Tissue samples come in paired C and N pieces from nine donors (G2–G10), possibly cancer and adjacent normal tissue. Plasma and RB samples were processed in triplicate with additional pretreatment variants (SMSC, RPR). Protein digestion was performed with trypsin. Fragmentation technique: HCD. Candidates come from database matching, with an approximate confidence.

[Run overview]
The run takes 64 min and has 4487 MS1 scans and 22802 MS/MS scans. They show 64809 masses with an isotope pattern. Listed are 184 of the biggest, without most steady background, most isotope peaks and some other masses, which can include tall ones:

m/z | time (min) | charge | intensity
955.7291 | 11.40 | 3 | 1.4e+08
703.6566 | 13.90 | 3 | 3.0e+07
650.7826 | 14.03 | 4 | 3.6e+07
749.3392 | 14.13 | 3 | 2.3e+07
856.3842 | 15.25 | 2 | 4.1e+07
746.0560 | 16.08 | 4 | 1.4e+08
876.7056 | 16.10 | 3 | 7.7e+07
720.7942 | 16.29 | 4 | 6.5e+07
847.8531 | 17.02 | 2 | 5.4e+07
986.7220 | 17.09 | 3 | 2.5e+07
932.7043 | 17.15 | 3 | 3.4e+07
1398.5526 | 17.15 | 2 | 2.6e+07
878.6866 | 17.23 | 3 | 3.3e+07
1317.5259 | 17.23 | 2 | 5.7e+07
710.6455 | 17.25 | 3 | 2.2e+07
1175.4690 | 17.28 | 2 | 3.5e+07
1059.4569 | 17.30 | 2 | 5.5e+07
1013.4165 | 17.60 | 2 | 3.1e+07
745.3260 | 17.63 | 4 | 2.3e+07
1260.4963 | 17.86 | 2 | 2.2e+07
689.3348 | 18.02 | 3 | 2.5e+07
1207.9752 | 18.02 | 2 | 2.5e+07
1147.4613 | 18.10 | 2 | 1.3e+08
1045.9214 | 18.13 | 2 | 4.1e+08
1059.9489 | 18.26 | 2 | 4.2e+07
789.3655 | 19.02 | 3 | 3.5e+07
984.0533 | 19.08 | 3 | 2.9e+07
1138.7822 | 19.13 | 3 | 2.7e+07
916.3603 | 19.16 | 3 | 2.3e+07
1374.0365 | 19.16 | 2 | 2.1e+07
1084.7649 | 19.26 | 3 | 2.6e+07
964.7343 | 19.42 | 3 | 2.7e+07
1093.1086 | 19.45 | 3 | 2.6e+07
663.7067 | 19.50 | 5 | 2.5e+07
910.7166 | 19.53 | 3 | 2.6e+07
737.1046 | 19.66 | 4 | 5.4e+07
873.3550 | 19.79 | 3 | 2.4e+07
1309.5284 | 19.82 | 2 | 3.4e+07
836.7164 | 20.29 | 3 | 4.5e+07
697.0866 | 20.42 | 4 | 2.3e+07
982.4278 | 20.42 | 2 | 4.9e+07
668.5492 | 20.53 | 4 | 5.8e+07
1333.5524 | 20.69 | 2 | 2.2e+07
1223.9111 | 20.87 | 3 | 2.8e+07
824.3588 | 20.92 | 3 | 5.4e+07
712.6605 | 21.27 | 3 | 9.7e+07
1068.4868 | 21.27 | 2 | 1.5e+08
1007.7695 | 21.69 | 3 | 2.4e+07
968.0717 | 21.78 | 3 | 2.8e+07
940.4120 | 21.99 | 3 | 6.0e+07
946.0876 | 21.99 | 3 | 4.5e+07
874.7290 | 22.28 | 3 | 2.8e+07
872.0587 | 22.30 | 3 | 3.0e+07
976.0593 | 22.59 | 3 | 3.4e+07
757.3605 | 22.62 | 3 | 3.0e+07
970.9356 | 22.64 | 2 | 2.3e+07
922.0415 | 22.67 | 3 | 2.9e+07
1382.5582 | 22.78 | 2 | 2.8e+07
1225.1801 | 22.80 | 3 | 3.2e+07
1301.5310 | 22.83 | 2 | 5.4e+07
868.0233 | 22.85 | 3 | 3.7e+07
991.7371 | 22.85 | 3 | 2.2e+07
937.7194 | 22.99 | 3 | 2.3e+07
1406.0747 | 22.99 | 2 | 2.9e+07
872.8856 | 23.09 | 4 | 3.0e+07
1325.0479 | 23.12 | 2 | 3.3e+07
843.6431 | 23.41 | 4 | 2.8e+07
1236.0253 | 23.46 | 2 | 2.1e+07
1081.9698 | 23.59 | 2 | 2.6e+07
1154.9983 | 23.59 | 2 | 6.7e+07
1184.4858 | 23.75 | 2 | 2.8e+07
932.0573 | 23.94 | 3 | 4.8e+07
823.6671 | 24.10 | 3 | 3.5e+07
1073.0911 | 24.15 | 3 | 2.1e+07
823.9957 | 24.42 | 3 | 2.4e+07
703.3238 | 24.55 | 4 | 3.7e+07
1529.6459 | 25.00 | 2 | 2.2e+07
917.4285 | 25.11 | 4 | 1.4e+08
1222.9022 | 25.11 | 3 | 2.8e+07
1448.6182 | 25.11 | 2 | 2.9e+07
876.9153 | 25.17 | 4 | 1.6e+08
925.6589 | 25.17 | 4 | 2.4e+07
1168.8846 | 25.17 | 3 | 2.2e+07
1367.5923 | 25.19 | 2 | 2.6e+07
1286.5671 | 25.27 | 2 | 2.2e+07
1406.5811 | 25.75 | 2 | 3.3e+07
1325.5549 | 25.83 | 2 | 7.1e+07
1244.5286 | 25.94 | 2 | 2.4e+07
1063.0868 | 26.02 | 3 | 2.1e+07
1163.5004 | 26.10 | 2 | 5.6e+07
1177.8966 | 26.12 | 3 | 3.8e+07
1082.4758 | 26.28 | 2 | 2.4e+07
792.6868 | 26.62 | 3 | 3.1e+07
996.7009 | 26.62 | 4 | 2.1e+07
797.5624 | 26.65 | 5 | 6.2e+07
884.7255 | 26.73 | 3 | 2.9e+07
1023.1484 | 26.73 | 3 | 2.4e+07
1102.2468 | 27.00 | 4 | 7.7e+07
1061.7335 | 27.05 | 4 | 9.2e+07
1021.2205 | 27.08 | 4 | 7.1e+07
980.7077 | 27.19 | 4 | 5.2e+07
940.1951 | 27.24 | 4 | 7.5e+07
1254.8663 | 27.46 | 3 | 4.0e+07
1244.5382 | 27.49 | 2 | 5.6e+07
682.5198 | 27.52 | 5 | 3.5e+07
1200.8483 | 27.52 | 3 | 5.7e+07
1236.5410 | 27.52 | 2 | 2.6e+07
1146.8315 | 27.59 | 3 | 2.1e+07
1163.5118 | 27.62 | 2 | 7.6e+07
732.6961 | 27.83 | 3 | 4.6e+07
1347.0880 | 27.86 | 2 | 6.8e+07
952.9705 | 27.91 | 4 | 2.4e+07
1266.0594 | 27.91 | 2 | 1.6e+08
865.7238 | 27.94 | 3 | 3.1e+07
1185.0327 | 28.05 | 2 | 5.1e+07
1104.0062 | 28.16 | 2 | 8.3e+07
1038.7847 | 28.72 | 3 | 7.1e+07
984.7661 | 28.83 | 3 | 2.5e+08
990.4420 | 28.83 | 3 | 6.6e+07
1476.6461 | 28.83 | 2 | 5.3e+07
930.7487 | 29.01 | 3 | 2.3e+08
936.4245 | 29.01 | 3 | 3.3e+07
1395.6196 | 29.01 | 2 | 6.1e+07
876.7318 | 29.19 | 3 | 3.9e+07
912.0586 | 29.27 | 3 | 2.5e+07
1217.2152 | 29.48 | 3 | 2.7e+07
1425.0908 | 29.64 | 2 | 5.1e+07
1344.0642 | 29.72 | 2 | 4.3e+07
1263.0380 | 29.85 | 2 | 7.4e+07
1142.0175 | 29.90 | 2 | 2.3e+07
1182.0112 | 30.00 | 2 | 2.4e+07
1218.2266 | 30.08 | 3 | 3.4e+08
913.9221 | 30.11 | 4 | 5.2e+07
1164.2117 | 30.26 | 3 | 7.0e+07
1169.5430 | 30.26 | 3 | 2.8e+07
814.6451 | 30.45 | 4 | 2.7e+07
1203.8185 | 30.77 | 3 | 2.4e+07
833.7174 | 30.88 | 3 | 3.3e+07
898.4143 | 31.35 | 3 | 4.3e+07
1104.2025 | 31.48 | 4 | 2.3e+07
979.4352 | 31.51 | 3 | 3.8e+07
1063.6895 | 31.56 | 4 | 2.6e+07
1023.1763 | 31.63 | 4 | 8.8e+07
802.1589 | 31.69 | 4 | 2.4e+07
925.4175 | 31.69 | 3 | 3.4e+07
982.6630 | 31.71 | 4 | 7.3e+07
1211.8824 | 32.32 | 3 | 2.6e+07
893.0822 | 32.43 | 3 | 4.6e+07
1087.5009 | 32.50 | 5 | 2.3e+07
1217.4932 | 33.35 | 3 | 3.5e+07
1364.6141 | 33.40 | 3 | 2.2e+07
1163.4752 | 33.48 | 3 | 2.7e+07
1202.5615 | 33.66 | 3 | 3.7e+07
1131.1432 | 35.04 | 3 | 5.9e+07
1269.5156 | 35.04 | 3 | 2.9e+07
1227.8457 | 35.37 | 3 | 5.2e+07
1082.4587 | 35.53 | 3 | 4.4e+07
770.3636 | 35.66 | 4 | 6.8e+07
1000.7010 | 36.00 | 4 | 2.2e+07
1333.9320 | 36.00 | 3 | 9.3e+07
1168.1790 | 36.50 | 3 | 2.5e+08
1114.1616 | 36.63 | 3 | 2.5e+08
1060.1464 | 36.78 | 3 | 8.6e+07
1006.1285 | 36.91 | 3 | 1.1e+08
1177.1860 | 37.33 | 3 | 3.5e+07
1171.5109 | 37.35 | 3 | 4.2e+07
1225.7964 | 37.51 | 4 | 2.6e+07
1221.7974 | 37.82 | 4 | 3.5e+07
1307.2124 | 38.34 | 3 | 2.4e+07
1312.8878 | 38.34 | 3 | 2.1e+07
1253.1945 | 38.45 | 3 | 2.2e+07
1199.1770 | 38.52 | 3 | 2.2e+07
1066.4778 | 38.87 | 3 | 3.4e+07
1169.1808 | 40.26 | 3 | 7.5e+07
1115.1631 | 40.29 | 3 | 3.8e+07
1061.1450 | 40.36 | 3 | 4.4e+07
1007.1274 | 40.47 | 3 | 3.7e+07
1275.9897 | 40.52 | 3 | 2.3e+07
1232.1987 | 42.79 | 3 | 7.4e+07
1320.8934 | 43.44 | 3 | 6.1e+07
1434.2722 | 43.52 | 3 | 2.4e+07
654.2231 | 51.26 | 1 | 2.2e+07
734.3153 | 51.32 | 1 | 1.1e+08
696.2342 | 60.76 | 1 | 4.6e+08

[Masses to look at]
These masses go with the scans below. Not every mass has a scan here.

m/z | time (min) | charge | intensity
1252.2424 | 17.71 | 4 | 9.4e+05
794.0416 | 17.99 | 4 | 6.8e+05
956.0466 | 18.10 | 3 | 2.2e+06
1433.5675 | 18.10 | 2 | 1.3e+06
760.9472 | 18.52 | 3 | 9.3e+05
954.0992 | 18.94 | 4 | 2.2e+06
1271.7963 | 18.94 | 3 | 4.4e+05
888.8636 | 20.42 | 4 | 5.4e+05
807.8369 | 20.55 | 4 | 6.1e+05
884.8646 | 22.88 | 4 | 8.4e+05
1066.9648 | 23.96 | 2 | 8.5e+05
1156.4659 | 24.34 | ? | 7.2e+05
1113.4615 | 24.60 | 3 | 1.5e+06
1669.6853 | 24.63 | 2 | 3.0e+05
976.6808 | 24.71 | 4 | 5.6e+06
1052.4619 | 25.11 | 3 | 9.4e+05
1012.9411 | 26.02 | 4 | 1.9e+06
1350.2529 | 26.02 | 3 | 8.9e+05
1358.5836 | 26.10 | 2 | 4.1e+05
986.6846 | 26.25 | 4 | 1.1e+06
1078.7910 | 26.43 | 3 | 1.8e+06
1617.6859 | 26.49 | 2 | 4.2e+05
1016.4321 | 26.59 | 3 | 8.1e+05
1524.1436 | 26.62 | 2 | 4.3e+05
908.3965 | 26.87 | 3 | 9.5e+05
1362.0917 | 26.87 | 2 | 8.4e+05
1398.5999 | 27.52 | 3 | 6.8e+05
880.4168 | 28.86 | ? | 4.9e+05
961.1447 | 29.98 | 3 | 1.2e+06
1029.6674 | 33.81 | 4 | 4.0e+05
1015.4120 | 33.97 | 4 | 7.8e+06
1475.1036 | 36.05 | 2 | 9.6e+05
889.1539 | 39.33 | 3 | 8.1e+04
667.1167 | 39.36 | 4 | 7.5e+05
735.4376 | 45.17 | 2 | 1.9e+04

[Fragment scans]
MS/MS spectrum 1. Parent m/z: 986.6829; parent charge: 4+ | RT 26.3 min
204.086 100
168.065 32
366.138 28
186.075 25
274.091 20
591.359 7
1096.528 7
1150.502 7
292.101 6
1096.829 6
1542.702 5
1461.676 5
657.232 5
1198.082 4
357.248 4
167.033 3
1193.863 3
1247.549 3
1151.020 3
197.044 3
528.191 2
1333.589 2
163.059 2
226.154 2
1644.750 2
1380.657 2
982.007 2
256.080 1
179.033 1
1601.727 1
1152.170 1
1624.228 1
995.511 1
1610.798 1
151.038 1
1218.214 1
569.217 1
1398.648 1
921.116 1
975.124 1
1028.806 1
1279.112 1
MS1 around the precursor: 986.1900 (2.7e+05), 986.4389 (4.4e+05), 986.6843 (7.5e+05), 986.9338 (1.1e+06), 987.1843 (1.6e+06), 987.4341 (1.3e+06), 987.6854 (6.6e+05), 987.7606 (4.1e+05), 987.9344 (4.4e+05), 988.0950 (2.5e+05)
Top hit: unassigned

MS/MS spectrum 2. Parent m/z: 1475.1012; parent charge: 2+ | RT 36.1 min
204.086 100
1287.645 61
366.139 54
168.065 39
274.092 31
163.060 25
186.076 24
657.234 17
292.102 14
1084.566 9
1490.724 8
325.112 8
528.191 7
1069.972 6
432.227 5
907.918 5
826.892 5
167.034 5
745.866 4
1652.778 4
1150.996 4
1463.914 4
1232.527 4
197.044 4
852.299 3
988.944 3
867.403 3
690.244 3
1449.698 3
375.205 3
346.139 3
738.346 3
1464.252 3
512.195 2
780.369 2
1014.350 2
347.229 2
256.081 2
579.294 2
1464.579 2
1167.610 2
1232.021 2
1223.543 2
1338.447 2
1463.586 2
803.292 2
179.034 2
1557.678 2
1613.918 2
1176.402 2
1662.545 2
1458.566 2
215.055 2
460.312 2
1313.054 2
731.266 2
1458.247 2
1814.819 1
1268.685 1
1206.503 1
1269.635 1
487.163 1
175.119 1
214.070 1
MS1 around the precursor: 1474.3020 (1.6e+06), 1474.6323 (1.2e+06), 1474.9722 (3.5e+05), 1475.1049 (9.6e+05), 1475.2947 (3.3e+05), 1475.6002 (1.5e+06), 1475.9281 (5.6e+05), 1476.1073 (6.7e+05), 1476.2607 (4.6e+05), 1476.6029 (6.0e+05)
Top hit: DTFFNLSLK with an N-glycan of about 1865 Da, composition not settled
Conf.: 0.90
Labelled peaks: 204.09 = ox HexNAc; 1287.65 = Y1; 366.14 = ox HexHexNAc; 168.07 = ox HexNAc-2H2O; 186.08 = ox HexNAc-H2O; 1084.57 = Y0; 1490.72 = Y2; 528.19 = ox Hex2HexNAc; 907.92 = Y4^2; 826.89 = Y3^2; 745.87 = Y2^2; 1652.78 = Y3; 988.94 = Y5^2; 375.21 = internal FNL; 346.14 = b(3)-H2O; 738.35 = b(6); 347.23 = y(3); 460.31 = y(4); 1814.82 = Y4

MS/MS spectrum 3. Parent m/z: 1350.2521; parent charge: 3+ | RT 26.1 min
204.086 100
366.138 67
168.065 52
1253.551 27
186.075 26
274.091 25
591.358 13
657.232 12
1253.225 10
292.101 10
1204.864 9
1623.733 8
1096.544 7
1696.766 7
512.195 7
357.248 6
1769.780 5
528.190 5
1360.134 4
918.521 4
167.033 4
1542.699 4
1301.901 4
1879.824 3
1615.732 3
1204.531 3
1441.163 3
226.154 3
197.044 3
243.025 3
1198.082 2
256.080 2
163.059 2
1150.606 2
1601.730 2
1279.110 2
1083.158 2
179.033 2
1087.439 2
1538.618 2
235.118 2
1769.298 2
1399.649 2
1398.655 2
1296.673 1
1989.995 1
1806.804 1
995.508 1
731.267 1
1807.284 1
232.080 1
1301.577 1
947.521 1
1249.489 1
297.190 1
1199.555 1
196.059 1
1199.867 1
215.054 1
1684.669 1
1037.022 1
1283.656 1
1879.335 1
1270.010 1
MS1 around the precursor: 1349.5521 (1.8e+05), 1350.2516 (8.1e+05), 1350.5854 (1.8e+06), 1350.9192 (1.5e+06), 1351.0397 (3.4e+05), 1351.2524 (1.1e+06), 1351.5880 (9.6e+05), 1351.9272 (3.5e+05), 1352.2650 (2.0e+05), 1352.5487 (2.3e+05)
Top hit: no reliable match

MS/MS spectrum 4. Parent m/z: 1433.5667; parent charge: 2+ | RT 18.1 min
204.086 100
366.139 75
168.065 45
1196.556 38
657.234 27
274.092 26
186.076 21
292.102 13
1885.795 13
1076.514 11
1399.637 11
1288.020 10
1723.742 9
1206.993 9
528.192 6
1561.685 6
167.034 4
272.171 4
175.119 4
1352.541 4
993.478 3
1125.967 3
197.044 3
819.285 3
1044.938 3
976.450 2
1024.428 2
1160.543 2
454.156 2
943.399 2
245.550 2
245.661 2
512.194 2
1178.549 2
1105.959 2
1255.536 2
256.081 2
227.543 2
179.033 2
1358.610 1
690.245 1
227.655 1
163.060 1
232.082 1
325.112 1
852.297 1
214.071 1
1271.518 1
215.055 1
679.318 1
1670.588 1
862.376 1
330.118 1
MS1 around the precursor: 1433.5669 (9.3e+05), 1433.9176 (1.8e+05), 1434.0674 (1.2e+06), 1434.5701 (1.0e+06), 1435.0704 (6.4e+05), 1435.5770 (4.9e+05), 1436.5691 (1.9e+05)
Top hit: SINC[+57.0215]SGVTR carrying about 1873 Da of N-glycan of unsettled composition
Conf.: 0.90
Labelled peaks: 204.09 = ox HexNAc; 366.14 = ox HexHexNAc; 168.07 = ox HexNAc-2H2O; 1196.56 = Y1; 657.23 = ox HexHexNAcNeuAc; 274.09 = ox NeuAc-H2O; 186.08 = ox HexNAc-H2O; 292.10 = ox NeuAc; 1885.80 = Y5; 1399.64 = Y2; 1723.74 = Y4; 528.19 = ox Hex2HexNAc; 1561.69 = Y3; 175.12 = y(1); 993.48 = Y0; 943.40 = Y5^2; 679.32 = y(6); 862.38 = Y4^2

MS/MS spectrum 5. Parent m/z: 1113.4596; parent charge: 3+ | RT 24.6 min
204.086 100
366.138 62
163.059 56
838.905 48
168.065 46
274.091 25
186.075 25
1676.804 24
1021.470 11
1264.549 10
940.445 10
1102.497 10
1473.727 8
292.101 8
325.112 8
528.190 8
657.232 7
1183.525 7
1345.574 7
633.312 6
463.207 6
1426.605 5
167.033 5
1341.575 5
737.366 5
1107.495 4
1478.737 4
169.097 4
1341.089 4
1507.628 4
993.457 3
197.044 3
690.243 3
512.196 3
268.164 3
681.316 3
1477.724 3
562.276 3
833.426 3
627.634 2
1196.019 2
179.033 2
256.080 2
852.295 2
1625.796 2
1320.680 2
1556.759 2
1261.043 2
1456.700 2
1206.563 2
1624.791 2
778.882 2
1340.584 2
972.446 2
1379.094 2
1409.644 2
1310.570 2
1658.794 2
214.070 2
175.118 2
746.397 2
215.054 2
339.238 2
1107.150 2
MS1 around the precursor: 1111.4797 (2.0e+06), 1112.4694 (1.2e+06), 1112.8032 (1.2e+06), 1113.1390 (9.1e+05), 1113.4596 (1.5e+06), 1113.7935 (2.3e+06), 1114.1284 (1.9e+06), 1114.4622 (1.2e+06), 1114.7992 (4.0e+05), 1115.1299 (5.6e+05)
Top hit: APVVNC[+57.0215]SIAVC[+57.0215]QR plus an N-glycan near 1865 Da; its composition is open
Conf.: 0.90
Labelled peaks: 204.09 = ox HexNAc; 366.14 = ox HexHexNAc; 838.91 = Y1^2; 168.07 = ox HexNAc-2H2O; 186.08 = ox HexNAc-H2O; 1676.80 = Y1; 1021.47 = Y3^2; 940.45 = Y2^2; 1102.50 = Y4^2; 1473.73 = Y0; 528.19 = ox Hex2HexNAc; 1183.53 = Y5^2; 633.31 = y(5); 463.21 = y(3); 737.37 = Y0^2; 1107.50 = y(9); 169.10 = b(2); 993.46 = y(8); 268.16 = b(3); 681.32 = Y3^3; 562.28 = y(4); 833.43 = y(7); 1206.56 = y(10); 175.12 = y(1); 746.40 = y(6)

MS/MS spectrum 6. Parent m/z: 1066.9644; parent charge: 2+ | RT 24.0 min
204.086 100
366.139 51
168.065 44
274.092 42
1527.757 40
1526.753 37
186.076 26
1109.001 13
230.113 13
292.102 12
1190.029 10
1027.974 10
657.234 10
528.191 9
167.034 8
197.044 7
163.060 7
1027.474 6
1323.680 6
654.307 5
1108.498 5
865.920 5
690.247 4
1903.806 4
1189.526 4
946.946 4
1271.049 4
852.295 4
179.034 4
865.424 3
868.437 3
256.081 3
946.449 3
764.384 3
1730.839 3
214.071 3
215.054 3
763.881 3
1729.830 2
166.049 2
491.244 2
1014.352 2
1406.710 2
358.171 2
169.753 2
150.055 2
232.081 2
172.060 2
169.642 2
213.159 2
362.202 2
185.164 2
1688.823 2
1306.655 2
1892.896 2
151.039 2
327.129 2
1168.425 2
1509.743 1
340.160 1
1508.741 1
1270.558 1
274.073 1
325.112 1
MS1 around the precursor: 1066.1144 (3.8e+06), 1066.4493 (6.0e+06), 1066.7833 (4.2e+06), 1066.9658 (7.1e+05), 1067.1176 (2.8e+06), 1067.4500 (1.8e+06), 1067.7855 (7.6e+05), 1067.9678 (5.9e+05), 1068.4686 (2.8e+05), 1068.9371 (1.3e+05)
Top hit: NAAFGQSGGAGSDSNSPGNVQPN
Conf.: 0.40
Other possibilities: another sequence or form (prob. 0.60)
Labelled peaks: 230.11 = y(2); 1903.81 = b(21); 358.17 = y(3); 340.16 = y(3)-H2O

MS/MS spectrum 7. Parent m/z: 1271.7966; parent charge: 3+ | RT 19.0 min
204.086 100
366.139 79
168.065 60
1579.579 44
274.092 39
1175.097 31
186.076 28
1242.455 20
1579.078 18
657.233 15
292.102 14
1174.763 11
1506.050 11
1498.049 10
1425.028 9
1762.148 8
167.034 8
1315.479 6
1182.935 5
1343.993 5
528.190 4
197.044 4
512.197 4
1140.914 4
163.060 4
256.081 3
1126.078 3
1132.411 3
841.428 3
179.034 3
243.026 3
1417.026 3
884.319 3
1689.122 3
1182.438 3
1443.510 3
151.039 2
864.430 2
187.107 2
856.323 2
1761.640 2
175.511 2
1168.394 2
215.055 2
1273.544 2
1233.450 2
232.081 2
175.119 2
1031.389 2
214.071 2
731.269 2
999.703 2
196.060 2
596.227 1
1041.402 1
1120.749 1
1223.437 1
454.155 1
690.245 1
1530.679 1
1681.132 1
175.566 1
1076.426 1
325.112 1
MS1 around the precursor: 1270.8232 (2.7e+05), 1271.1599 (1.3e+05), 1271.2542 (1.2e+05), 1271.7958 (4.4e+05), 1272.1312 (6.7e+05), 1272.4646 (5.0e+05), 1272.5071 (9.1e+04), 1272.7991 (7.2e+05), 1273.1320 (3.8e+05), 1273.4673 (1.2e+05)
Top hit: DVEC[+57.0215]GEGHFC[+57.0215]HDN[+1532.5499]QTC[+57.0215]C[+57.0215]R
Conf.: 0.90
Labelled peaks: 204.09 = ox HexNAc; 366.14 = ox HexHexNAc; 168.07 = ox HexNAc-2H2O; 274.09 = ox NeuAc-H2O; 186.08 = ox HexNAc-H2O; 1242.46 = Y1^2; 657.23 = ox HexHexNAcNeuAc; 292.10 = ox NeuAc; 1506.05 = Y4^2; 1425.03 = Y3^2; 1315.48 = Y1+Fuc^2; 1343.99 = Y2^2; 528.19 = ox Hex2HexNAc; 512.20 = ox HexHexNAcFuc; 1140.91 = Y0^2; 1417.03 = Y2+Fuc^2; 884.32 = b(8); 1443.51 = b(12); 187.11 = a(2); 856.32 = a(8); 175.12 = y(1); 1031.39 = b(9); 596.23 = y(4); 690.25 = b(6)

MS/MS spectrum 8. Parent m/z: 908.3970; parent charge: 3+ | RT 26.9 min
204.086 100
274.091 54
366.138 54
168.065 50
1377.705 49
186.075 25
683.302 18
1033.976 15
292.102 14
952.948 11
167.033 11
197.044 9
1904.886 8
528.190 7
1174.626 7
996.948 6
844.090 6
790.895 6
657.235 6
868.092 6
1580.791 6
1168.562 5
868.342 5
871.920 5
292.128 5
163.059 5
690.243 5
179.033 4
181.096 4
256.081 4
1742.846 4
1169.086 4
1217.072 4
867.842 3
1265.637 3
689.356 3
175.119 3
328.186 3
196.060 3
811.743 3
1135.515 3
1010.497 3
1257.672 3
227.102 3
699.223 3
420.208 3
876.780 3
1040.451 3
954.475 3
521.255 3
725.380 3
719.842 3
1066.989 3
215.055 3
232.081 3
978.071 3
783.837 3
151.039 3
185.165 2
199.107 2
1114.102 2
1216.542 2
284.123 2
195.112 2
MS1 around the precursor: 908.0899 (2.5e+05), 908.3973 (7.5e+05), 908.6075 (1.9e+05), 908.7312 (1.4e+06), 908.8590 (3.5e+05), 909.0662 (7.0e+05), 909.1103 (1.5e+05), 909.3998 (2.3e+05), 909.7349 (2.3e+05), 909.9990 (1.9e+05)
Top hit: IVDVN[+1548.5448]LTSEGK
Conf.: 0.90
Labelled peaks: 204.09 = ox HexNAc; 274.09 = ox NeuAc-H2O; 366.14 = ox HexHexNAc; 168.07 = ox HexNAc-2H2O; 1377.71 = Y1; 186.08 = ox HexNAc-H2O; 1033.98 = Y5^2; 292.10 = ox NeuAc; 952.95 = Y4^2; 1904.89 = Y4; 528.19 = ox Hex2HexNAc; 1174.63 = Y0; 790.90 = Y2^2; 657.24 = ox HexHexNAcNeuAc; 1580.79 = Y2; 871.92 = Y3^2; 1742.85 = Y3; 689.36 = Y1^2; 328.19 = b(3); 1010.50 = b(10)-H2O; 420.21 = y(4); 954.48 = b(9)-NH3; 521.26 = y(5); 185.17 = a(2)

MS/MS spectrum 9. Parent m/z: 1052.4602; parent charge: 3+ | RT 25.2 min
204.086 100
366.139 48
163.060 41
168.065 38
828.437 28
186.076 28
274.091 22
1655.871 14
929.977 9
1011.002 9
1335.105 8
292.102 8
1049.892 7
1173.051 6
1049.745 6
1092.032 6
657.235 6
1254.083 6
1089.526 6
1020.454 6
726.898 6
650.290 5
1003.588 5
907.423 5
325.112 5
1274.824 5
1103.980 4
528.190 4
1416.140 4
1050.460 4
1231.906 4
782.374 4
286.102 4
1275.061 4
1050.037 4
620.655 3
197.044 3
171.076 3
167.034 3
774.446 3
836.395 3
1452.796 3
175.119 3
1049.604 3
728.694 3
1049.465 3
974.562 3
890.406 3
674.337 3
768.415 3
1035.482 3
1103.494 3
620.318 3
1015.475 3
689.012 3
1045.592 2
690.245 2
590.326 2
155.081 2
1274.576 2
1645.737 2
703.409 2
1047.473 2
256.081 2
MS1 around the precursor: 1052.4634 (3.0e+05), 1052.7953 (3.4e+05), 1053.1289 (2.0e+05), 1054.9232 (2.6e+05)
Top hit: GVHNASLALSASIGR plus an N-glycan near 1703 Da; its composition is open
Conf.: 0.90
Labelled peaks: 204.09 = ox HexNAc; 366.14 = ox HexHexNAc; 168.07 = ox HexNAc-2H2O; 828.44 = Y1^2; 186.08 = ox HexNAc-H2O; 1655.87 = Y1; 929.98 = Y2^2; 1011.00 = Y3^2; 1173.05 = Y5^2; 1092.03 = Y4^2; 726.90 = Y0^2; 528.19 = ox Hex2HexNAc; 782.37 = Y5^3; 620.66 = Y2^3 13C; 774.45 = y(8); 1452.80 = Y0; 175.12 = y(1); 974.56 = y(10); 674.34 = Y3^3; 620.32 = Y2^3; 1045.59 = y(11); 590.33 = y(6); 703.41 = y(7)

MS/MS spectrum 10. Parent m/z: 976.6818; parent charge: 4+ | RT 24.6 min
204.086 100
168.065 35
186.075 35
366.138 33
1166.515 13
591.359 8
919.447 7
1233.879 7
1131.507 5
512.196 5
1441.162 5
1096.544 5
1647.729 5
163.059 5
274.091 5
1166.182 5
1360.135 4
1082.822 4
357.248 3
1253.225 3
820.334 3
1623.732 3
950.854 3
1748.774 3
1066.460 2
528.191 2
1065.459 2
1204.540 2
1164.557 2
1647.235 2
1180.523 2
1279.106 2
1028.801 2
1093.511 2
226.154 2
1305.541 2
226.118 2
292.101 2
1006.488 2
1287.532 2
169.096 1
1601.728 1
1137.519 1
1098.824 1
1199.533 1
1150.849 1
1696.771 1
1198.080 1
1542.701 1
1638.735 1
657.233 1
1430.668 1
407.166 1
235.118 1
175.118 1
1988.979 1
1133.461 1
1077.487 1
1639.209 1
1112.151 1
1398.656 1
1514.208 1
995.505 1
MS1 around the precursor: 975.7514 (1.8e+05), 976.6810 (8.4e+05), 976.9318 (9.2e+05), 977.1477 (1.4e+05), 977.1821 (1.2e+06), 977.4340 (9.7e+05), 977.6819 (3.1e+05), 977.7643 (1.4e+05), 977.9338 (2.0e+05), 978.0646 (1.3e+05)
Top hit: no confident match

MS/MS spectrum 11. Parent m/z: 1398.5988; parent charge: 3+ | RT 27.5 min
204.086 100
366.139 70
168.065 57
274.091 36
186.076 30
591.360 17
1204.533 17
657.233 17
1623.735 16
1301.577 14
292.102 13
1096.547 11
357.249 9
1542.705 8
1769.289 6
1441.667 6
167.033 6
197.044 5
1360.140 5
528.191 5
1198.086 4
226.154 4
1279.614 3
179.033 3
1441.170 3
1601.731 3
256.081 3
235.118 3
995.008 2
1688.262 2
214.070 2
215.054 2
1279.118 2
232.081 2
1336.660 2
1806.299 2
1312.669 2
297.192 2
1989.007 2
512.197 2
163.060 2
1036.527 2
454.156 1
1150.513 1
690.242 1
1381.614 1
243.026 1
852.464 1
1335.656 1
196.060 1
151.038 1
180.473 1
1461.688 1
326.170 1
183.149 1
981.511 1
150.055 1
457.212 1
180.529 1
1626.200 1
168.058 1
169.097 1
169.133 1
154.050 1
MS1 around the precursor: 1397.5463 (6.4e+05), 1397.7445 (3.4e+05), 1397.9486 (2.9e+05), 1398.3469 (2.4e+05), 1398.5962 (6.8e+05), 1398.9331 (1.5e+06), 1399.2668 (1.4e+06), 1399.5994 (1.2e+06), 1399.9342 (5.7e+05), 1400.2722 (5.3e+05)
Top hit: APKPVEMVENSTDPHPIK plus an N-glycan near 2205 Da; its composition is open
Conf.: 0.90
Labelled peaks: 204.09 = ox HexNAc; 366.14 = ox HexHexNAc; 168.07 = ox HexNAc-2H2O; 274.09 = ox NeuAc-H2O; 186.08 = ox HexNAc-H2O; 591.36 = y(5); 657.23 = ox HexHexNAcNeuAc; 292.10 = ox NeuAc; 1096.55 = Y1^2; 357.25 = y(3); 1441.67 = Y5^2 13C; 1360.14 = Y4^2; 528.19 = ox Hex2HexNAc; 1198.09 = Y2^2; 226.15 = internal PK; 1279.61 = Y3^2 13C; 1441.17 = Y5^2; 235.12 = internal PH; 995.01 = Y0^2; 1279.12 = Y3^2; 297.19 = b(3); 1989.01 = Y0; 852.46 = b(8); 326.17 = internal PVE; 981.51 = b(9); 457.21 = internal PVEM; 169.10 = b(2)

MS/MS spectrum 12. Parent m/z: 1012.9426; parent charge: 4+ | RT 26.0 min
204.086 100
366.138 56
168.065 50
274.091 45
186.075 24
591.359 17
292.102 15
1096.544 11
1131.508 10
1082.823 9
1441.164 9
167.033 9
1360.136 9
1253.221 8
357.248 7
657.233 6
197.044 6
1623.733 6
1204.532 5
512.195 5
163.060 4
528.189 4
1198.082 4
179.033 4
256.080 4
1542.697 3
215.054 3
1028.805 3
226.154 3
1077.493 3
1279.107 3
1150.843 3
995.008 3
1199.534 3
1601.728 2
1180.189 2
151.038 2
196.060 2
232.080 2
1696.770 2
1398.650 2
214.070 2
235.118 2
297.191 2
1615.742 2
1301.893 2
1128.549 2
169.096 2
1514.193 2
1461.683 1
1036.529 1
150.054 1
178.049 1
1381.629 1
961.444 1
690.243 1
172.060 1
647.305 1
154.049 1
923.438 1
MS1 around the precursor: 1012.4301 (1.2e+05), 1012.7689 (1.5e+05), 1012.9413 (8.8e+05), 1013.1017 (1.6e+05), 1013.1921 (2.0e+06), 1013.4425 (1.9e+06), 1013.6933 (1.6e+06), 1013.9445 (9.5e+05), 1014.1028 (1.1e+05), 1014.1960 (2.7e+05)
Top hit: APKPVEMVEN[+2059.7349]STDPHPIK
Conf.: 0.90
Labelled peaks: 204.09 = ox HexNAc; 366.14 = ox HexHexNAc; 168.07 = ox HexNAc-2H2O; 274.09 = ox NeuAc-H2O; 186.08 = ox HexNAc-H2O; 591.36 = y(5); 292.10 = ox NeuAc; 1096.54 = Y1^2; 1441.16 = Y5^2; 1360.14 = Y4^2; 357.25 = y(3); 657.23 = ox HexHexNAcNeuAc; 512.20 = ox HexHexNAcFuc; 528.19 = ox Hex2HexNAc; 1198.08 = Y2^2; 226.15 = internal PK; 1279.11 = Y3^2; 995.01 = Y0^2; 1398.65 = b(13); 235.12 = internal PH; 297.19 = b(3); 1615.74 = b(15)-NH3; 169.10 = b(2); 1381.63 = b(13)-NH3

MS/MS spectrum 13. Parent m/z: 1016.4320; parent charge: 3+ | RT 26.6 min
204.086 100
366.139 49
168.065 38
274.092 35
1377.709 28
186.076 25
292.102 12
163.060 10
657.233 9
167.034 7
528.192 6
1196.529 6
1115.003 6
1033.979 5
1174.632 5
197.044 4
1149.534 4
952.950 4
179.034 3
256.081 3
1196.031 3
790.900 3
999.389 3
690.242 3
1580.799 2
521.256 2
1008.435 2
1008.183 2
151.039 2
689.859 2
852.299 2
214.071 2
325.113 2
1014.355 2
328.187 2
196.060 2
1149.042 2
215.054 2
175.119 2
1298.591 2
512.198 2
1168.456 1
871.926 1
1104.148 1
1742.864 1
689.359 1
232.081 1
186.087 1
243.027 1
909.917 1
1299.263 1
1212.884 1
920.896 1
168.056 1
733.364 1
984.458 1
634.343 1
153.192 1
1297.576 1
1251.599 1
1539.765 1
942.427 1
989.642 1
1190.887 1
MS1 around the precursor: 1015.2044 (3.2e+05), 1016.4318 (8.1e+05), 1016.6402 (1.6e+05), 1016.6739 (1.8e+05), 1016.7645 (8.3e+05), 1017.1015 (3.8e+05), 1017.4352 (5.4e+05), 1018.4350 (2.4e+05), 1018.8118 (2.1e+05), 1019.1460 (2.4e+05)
Top hit: IVDVNLTSEGK plus an N-glycan near 1873 Da; its composition is open
Conf.: 0.90
Labelled peaks: 204.09 = ox HexNAc; 366.14 = ox HexHexNAc; 168.07 = ox HexNAc-2H2O; 274.09 = ox NeuAc-H2O; 1377.71 = Y1; 186.08 = ox HexNAc-H2O; 292.10 = ox NeuAc; 657.23 = ox HexHexNAcNeuAc; 528.19 = ox Hex2HexNAc; 1033.98 = Y5^2; 1174.63 = Y0; 952.95 = Y4^2; 790.90 = Y2^2; 1580.80 = Y2; 521.26 = y(5); 689.86 = Y1^2 13C; 328.19 = b(3); 871.93 = Y3^2; 1742.86 = Y3; 689.36 = Y1^2; 634.34 = y(6)

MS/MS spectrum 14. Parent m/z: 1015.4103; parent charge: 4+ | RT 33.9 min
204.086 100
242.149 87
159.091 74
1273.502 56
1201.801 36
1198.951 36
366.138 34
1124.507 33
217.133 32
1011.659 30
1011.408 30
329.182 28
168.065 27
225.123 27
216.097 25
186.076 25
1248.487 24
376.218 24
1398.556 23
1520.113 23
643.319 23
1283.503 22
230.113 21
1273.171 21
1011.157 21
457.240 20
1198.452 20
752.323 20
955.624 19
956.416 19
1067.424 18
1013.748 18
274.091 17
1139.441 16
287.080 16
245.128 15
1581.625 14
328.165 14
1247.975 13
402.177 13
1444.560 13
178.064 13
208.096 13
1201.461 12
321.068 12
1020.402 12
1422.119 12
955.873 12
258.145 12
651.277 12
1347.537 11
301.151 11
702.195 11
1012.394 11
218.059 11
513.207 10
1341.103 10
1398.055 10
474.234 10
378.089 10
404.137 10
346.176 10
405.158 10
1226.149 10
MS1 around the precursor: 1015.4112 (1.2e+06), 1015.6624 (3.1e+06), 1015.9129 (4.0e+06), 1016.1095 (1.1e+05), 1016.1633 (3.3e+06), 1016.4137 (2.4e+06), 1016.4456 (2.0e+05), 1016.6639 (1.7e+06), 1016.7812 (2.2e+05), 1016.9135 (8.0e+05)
Top hit: LQSGAWGC[+57.0215]C[+57.0215]PFTQAVC[+57.0215]C[+57.0215]EDHIHC[+57.0215]C[+57.0215]PAGFTC[+57.0215]DTQK
Conf.: 0.99
Labelled peaks: 242.15 = b(2); 159.09 = Imm-W; 1273.50 = y(32)^3 13C; 1201.80 = y(29)^3 13C; 1198.95 = y(19)^2 13C; 1124.51 = y(10); 217.13 = internal PF-CO; 1011.66 = precursor-NH3^4 13C2; 1011.41 = precursor-NH3^4 13C; 329.18 = b(3); 225.12 = b(2)-NH3; 216.10 = internal QS; 1248.49 = y(20)^2 13C; 376.22 = y(3); 1398.56 = y(23)^2 13C; 1520.11 = y(25)^2; 643.32 = b(6); 1283.50 = y(21)^2; 230.11 = internal TQ; 1273.17 = y(32)^3; 1011.16 = precursor-NH3^4; 457.24 = b(5); 1198.45 = y(19)^2; 752.32 = y(6); 956.42 = y(8); 1013.75 = y(25)^3; 1139.44 = y(28)^3; 245.13 = internal PF; 1581.63 = y(13); 328.17 = internal PFT-H2O; 1247.98 = y(20)^2; 402.18 = internal SGAW; 1444.56 = y(12); 1201.46 = y(29)^3; 321.07 = internal C[+57.0215]C[+57.0215]; 1020.40 = b(9); 258.15 = y(2)-NH3; 651.28 = y(5); 1347.54 = y(22)^2; 301.15 = internal TQA; 218.06 = internal GC[+57.0215]; 1398.06 = y(23)^2; 474.23 = internal PFTQ; 378.09 = internal GC[+57.0215]C[+57.0215]; 404.14 = internal WGC[+57.0215]; 346.18 = internal PFT; 405.16 = internal C[+57.0215]PF

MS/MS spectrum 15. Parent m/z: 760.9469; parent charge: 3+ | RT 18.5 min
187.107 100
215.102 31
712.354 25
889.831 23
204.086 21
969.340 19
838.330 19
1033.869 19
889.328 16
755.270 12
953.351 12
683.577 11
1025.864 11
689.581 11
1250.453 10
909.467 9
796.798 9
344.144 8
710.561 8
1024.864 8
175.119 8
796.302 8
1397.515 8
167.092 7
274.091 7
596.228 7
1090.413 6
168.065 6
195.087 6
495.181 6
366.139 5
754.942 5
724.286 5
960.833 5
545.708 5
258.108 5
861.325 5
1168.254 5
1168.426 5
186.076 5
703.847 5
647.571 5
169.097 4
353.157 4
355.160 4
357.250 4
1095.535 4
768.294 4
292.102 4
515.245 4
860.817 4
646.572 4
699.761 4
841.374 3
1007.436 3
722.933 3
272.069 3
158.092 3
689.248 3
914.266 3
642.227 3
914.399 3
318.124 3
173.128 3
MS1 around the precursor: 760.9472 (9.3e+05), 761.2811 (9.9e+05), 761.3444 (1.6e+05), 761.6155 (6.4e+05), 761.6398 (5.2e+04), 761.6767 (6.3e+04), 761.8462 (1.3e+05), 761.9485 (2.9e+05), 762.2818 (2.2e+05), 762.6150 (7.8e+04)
Top hit: DVEC[+57.0215]GEGHFC[+57.0215]HDNQTC[+57.0215]C[+57.0215]R
Conf.: 0.99
Labelled peaks: 187.11 = a(2); 215.10 = b(2); 889.83 = y(14)^2 13C; 969.34 = y(15)^2; 838.33 = y(6); 1033.87 = y(16)^2; 889.33 = y(14)^2; 755.27 = precursor-NH3^3; 953.35 = y(7); 689.58 = y(16)^3; 1250.45 = y(9); 796.80 = y(12)^2 13C; 344.14 = b(3); 1024.86 = y(16)-H2O^2; 175.12 = y(1); 796.30 = y(12)^2; 1397.52 = y(10); 167.09 = internal GH-CO; 596.23 = y(4); 1090.41 = y(8); 195.09 = internal GH; 495.18 = y(3); 754.94 = precursor-H2O^3; 724.29 = y(5); 960.83 = y(15)-NH3^2; 545.71 = y(8)^2; 861.33 = y(13)^2 13C; 860.82 = y(13)^2; 646.57 = y(15)^3; 158.09 = y(1)-NH3; 318.12 = y(2)-NH3

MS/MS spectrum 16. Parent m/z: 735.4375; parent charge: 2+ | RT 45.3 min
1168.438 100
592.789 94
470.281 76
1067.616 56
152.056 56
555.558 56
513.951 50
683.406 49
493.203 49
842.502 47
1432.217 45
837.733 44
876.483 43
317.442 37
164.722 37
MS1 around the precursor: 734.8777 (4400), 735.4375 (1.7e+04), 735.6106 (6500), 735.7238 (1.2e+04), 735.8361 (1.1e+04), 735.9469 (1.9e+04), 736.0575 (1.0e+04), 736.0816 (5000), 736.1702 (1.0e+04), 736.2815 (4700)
Top hit: no peptide assigned

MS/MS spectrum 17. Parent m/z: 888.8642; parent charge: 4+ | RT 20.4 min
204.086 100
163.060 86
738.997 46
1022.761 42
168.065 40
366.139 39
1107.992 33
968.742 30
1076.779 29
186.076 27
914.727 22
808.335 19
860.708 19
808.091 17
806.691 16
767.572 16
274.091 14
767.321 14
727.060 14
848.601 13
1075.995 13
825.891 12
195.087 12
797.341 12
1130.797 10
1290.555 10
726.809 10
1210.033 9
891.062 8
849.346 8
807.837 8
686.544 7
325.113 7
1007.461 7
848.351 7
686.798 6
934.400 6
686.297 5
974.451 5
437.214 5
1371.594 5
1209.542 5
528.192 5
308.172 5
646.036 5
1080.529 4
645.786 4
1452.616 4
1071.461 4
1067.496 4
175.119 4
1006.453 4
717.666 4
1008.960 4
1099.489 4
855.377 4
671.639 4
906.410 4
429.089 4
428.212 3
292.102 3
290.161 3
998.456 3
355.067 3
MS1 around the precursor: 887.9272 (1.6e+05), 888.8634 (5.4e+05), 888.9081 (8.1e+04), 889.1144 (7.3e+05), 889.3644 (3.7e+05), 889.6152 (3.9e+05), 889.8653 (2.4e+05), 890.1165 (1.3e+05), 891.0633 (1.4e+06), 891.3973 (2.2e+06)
Top hit: HGLESASDHHGNFSITM[+15.9949]R with an N-glycan of about 1541 Da, composition not settled
Conf.: 0.90
Labelled peaks: 204.09 = ox HexNAc; 739.00 = Y1^3; 168.07 = ox HexNAc-2H2O; 366.14 = ox HexHexNAc; 1107.99 = Y1^2; 968.74 = Y5^3; 186.08 = ox HexNAc-H2O; 914.73 = Y4^3; 860.71 = Y3^3; 806.69 = Y2^3; 727.06 = Y5^4 13C; 195.09 = b(2); 797.34 = b(8); 1290.56 = Y3^2; 726.81 = Y5^4; 686.80 = b(13)-H2O^2 13C; 934.40 = b(9); 686.30 = b(13)-H2O^2; 437.21 = b(4); 1209.54 = Y2^2; 528.19 = ox Hex2HexNAc; 308.17 = b(3); 646.04 = Y3^4 13C; 645.79 = Y3^4; 1452.62 = Y5^2; 1071.46 = b(10); 175.12 = y(1); 1006.45 = Y0^2; 906.41 = a(9); 290.16 = b(3)-H2O

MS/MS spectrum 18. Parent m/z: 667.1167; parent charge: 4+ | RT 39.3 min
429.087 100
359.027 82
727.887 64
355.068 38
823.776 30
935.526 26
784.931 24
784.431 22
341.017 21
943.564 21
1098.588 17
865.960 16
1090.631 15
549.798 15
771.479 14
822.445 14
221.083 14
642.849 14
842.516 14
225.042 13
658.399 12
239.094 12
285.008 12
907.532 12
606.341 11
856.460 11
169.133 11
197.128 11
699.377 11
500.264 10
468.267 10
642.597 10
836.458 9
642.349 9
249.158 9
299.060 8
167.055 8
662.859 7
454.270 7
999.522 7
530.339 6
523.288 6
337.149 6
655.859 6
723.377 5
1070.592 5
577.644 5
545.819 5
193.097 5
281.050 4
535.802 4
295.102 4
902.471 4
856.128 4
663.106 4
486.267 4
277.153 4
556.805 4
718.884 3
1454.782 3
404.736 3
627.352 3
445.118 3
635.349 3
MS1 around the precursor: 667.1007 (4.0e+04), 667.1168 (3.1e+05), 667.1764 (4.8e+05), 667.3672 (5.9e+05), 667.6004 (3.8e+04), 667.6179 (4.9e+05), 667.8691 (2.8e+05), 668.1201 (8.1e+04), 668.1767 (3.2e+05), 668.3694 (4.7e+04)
Top hit: VPPRIDSGLYLGSGYFTAIQNLRK
Conf.: 0.99
Labelled peaks: 727.89 = y(13)^2; 823.78 = y(22)^3; 935.53 = b(9); 784.93 = y(14)^2 13C; 784.43 = y(14)^2; 943.56 = y(8); 1098.59 = b(10); 865.96 = y(15)^2; 1090.63 = y(9); 549.80 = b(10)^2; 771.48 = y(6); 822.45 = b(8); 642.85 = y(23)^4 13C2; 842.52 = y(7); 658.40 = y(5); 907.53 = a(9); 606.34 = b(11)^2; 856.46 = y(23)^3 13C; 169.13 = a(2); 197.13 = b(2); 699.38 = y(12)^2; 468.27 = b(9)^2; 642.60 = y(23)^4 13C; 642.35 = y(23)^4; 249.16 = internal LY-CO; 662.86 = precursor-NH3^4; 530.34 = y(4); 523.29 = y(14)^3; 655.86 = y(11)^2; 1070.59 = a(10); 577.64 = y(15)^3; 545.82 = y(9)^2; 856.13 = y(23)^3; 663.11 = precursor-NH3^4 13C; 277.15 = internal LY; 718.88 = y(13)-H2O^2; 627.35 = y(10)^2

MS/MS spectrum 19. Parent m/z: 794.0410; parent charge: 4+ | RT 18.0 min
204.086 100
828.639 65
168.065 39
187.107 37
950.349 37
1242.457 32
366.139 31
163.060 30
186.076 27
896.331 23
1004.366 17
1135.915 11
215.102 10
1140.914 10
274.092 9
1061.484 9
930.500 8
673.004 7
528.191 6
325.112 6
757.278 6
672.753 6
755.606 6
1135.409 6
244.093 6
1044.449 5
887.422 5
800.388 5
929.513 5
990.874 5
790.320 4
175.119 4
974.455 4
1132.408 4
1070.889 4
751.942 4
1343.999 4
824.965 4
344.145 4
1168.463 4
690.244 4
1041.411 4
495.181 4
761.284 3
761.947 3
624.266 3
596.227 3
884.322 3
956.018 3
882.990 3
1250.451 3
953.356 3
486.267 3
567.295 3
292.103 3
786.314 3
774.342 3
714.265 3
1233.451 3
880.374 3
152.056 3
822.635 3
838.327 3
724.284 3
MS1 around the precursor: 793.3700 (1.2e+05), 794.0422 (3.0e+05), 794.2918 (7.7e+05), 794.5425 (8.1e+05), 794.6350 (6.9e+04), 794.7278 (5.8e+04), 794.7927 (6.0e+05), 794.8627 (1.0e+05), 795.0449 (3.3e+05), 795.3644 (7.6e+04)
Top hit: DVEC[+57.0215]GEGHFC[+57.0215]HDNQTC[+57.0215]C[+57.0215]R with an N-glycan of about 892 Da, composition not settled
Conf.: 0.90
Labelled peaks: 204.09 = ox HexNAc; 828.64 = Y1^3; 168.07 = ox HexNAc-2H2O; 187.11 = a(2); 950.35 = Y3^3; 1242.46 = Y1^2; 366.14 = ox HexHexNAc; 186.08 = ox HexNAc-H2O; 896.33 = Y2^3; 1004.37 = Y4^3; 215.10 = b(2); 1140.91 = Y0^2; 528.19 = ox Hex2HexNAc; 244.09 = internal GEG; 175.12 = y(1); 1344.00 = Y2^2; 344.15 = b(3); 690.24 = b(6); 495.18 = y(3); 596.23 = y(4); 884.32 = b(8); 1250.45 = y(9); 953.36 = y(7); 838.33 = y(6); 724.28 = y(5)

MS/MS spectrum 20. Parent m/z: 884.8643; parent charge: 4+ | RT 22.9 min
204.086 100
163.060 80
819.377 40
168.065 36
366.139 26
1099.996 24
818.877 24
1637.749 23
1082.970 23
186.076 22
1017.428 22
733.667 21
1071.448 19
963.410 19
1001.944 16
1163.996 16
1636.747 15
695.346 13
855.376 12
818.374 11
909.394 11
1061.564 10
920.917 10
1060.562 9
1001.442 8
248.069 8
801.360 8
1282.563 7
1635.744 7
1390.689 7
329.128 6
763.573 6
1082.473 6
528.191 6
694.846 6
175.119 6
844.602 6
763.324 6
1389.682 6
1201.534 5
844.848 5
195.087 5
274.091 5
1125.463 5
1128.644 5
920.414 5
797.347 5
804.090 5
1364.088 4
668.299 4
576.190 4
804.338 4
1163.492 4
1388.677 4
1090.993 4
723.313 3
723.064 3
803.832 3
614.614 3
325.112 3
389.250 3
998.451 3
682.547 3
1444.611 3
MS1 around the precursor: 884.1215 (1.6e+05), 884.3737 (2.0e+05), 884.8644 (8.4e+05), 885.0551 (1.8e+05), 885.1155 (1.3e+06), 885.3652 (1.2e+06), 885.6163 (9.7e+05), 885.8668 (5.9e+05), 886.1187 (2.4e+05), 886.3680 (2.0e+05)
Top hit: HGLESASDHHGNFSITMR carrying about 1541 Da of N-glycan of unsettled composition
Conf.: 0.90
Labelled peaks: 204.09 = ox HexNAc; 168.07 = ox HexNAc-2H2O; 366.14 = ox HexHexNAc; 1100.00 = Y1^2; 186.08 = ox HexNAc-H2O; 733.67 = Y1^3; 1071.45 = b(10); 963.41 = Y5^3; 855.38 = Y3^3; 909.39 = Y4^3; 920.92 = y(17)-H2O^2; 801.36 = Y2^3; 1282.56 = Y3^2; 528.19 = ox Hex2HexNAc; 175.12 = y(1); 1201.53 = Y2^2; 195.09 = b(2); 797.35 = b(8); 998.45 = Y0^2; 1444.61 = Y5^2

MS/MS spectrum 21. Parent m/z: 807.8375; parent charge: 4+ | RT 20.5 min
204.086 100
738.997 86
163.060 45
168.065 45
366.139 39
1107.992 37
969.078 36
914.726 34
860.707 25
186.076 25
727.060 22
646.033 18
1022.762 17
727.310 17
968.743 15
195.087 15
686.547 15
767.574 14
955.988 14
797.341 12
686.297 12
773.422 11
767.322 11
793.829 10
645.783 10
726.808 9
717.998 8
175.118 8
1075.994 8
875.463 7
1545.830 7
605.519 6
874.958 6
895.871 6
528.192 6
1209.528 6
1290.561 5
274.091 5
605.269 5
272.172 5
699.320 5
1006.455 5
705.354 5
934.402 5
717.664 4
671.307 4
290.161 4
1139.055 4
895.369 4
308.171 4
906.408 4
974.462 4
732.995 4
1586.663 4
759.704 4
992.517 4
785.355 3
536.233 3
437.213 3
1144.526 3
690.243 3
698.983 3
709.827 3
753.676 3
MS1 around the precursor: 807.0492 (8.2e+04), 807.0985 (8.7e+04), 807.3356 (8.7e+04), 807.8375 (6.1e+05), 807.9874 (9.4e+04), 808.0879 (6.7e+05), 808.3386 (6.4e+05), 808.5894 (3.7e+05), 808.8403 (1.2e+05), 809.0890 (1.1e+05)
Top hit: HGLESASDHHGN[+1216.4229]FSITM[+15.9949]R
Conf.: 0.90
Labelled peaks: 204.09 = ox HexNAc; 739.00 = Y1^3; 168.07 = ox HexNAc-2H2O; 366.14 = ox HexHexNAc; 1107.99 = Y1^2; 969.08 = Y5^3 13C; 914.73 = Y4^3; 860.71 = Y3^3; 186.08 = ox HexNAc-H2O; 727.06 = Y5^4 13C; 646.03 = Y3^4 13C; 727.31 = Y5^4 13C2; 968.74 = Y5^3; 195.09 = b(2); 797.34 = b(8); 686.30 = b(13)-H2O^2; 645.78 = Y3^4; 726.81 = Y5^4; 175.12 = y(1); 605.52 = Y2^4 13C; 528.19 = ox Hex2HexNAc; 1209.53 = Y2^2; 1290.56 = Y3^2; 605.27 = Y2^4; 1006.46 = Y0^2; 934.40 = b(9); 671.31 = Y0^3; 290.16 = b(3)-H2O; 308.17 = b(3); 906.41 = a(9); 536.23 = b(10)^2; 437.21 = b(4)

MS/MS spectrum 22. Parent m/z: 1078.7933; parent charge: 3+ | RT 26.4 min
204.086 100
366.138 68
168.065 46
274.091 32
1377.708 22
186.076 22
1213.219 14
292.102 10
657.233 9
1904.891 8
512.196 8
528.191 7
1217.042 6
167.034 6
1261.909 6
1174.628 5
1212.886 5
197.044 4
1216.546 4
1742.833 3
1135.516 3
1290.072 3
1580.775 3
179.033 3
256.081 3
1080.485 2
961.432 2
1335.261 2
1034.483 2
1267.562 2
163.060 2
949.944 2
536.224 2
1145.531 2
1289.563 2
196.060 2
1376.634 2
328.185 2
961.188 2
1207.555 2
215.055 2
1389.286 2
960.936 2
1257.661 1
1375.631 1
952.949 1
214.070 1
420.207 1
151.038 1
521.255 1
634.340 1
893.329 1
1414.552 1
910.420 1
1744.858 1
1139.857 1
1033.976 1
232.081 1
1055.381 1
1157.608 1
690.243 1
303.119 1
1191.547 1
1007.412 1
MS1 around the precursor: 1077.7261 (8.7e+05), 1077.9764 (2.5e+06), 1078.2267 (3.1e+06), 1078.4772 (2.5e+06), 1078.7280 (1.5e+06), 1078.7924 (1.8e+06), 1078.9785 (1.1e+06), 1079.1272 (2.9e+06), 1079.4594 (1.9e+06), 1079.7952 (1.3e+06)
Top hit: IVDVN[+2059.7349]LTSEGK
Conf.: 0.90
Labelled peaks: 204.09 = ox HexNAc; 366.14 = ox HexHexNAc; 168.07 = ox HexNAc-2H2O; 274.09 = ox NeuAc-H2O; 1377.71 = Y1; 186.08 = ox HexNAc-H2O; 292.10 = ox NeuAc; 657.23 = ox HexHexNAcNeuAc; 1904.89 = Y4; 512.20 = ox HexHexNAcFuc; 528.19 = ox Hex2HexNAc; 1174.63 = Y0; 1742.83 = Y3; 1580.78 = Y2; 1034.48 = Y5^2 13C; 328.19 = b(3); 952.95 = Y4^2; 420.21 = y(4); 521.26 = y(5); 634.34 = y(6); 1033.98 = Y5^2

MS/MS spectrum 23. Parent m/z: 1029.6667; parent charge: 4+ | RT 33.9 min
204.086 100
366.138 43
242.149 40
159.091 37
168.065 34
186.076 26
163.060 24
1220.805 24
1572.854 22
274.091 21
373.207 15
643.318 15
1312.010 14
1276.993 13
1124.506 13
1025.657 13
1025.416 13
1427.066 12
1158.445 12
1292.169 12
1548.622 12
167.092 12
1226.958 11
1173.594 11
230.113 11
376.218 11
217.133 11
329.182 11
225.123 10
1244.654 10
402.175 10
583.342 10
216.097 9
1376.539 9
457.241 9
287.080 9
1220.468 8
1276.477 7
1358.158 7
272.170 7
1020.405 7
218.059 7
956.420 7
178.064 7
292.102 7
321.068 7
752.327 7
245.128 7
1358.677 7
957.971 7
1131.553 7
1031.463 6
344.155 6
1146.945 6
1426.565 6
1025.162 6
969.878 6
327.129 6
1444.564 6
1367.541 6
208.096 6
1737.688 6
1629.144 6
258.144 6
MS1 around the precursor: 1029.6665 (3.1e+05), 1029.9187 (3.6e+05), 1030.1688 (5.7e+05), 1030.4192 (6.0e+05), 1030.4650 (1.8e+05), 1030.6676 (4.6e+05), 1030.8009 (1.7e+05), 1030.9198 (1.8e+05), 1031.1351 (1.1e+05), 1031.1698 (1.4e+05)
Top hit: LQSGAWGC[+57.0215]C[+57.0215]PFTQAVC[+57.0215]C[+57.0215]EDHIH[+57.0215]C[+57.0215]C[+57.0215]PAGFTC[+57.0215]DTQK
Conf.: 0.15
Other possibilities: LQSGAWGC[+57.0215]C[+57.0215]PFTQAVC[+57.0215]C[+57.0215]EDH[+57.0215]IHC[+57.0215]C[+57.0215]PAGFTC[+57.0215]DTQK (prob. 0.15); LQSGAWGC[+57.0215]C[+57.0215]PFTQAVC[+57.0215]C[+57.0215]E[+57.0215]DHIHC[+57.0215]C[+57.0215]PAGFTC[+57.0215]DTQK (prob. 0.05); another sequence or form (prob. 0.65)
Labelled peaks, assuming the first: 242.15 = b(2); 159.09 = Imm-W; 1220.81 = y(29)^3 13C; 643.32 = b(6); 1312.01 = y(21)^2; 1124.51 = y(10); 1025.42 = precursor-NH3^4; 1427.07 = y(23)^2 13C; 1158.45 = y(28)^3; 1292.17 = y(32)^3; 1548.62 = y(25)^2; 1226.96 = y(19)^2; 376.22 = y(3); 329.18 = b(3); 225.12 = b(2)-NH3; 402.18 = internal SGAW; 216.10 = internal SGA; 457.24 = b(5); 1220.47 = y(29)^3; 1276.48 = y(20)^2; 1020.41 = b(9); 956.42 = y(8); 752.33 = y(6); 344.16 = internal QSGA; 1146.95 = y(18)^2; 1426.57 = y(23)^2; 1025.16 = precursor-H2O^4; 1444.56 = y(12); 1367.54 = y(22)-NH3^2; 258.14 = y(2)-NH3

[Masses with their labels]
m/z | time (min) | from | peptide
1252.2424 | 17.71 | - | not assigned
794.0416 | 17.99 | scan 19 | DVEC[+57.0215]GEGHFC[+57.0215]HDNQTC[+57.0215]C[+57.0215]R, glycosylated (about 892 Da of glycan, composition uncertain)
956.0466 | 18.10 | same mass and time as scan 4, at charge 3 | SINC[+57.0215]SGVTR carrying about 1873 Da of N-glycan of unsettled composition
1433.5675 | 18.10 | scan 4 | SINC[+57.0215]SGVTR plus an N-glycan near 1873 Da; its composition is open
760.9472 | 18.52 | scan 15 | DVEC[+57.0215]GEGHFC[+57.0215]HDNQTC[+57.0215]C[+57.0215]R
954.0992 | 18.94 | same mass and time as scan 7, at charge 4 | DVEC[+57.0215]GEGHFC[+57.0215]HDN[+1532.5499]QTC[+57.0215]C[+57.0215]R
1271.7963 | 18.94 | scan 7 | DVEC[+57.0215]GEGHFC[+57.0215]HDN[+1532.5499]QTC[+57.0215]C[+57.0215]R
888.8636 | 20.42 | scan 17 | HGLESASDHHGNFSITM[+15.9949]R plus an N-glycan near 1541 Da; its composition is open
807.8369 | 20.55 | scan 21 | HGLESASDHHGN[+1216.4229]FSITM[+15.9949]R
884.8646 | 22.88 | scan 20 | HGLESASDHHGNFSITMR, glycosylated (about 1541 Da of glycan, composition uncertain)
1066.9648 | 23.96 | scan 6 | NAAFGQSGGAGSDSNSPGNVQPN (only a guess)
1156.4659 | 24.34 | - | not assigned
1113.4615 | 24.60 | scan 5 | APVVNC[+57.0215]SIAVC[+57.0215]QR plus an N-glycan near 1865 Da; its composition is open
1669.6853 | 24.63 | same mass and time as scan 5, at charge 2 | APVVNC[+57.0215]SIAVC[+57.0215]QR with an N-glycan of about 1865 Da, composition not settled
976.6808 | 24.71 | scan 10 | not assigned
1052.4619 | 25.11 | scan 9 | GVHNASLALSASIGR with an N-glycan of about 1703 Da, composition not settled
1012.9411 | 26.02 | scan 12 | APKPVEMVEN[+2059.7349]STDPHPIK
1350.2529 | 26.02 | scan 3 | not assigned
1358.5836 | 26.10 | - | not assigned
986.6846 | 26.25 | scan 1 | not assigned
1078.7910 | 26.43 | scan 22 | IVDVN[+2059.7349]LTSEGK
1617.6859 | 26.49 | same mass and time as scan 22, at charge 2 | IVDVN[+2059.7349]LTSEGK
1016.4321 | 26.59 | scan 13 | IVDVNLTSEGK with an N-glycan of about 1873 Da, composition not settled
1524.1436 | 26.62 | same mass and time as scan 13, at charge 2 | IVDVNLTSEGK, glycosylated (about 1873 Da of glycan, composition uncertain)
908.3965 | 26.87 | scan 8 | IVDVN[+1548.5448]LTSEGK
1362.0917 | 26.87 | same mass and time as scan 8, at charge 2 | IVDVN[+1548.5448]LTSEGK
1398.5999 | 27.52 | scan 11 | APKPVEMVENSTDPHPIK with an N-glycan of about 2205 Da, composition not settled
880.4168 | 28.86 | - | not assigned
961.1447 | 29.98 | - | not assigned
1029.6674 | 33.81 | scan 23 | LQSGAWGC[+57.0215]C[+57.0215]PFTQAVC[+57.0215]C[+57.0215]EDHIH[+57.0215]C[+57.0215]C[+57.0215]PAGFTC[+57.0215]DTQK (only a guess)
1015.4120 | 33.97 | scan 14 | LQSGAWGC[+57.0215]C[+57.0215]PFTQAVC[+57.0215]C[+57.0215]EDHIHC[+57.0215]C[+57.0215]PAGFTC[+57.0215]DTQK
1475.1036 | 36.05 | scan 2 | DTFFNLSLK, glycosylated (about 1865 Da of glycan, composition uncertain)
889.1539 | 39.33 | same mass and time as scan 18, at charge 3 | VPPRIDSGLYLGSGYFTAIQNLRK
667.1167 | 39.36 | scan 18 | VPPRIDSGLYLGSGYFTAIQNLRK
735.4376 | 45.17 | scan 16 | not assigned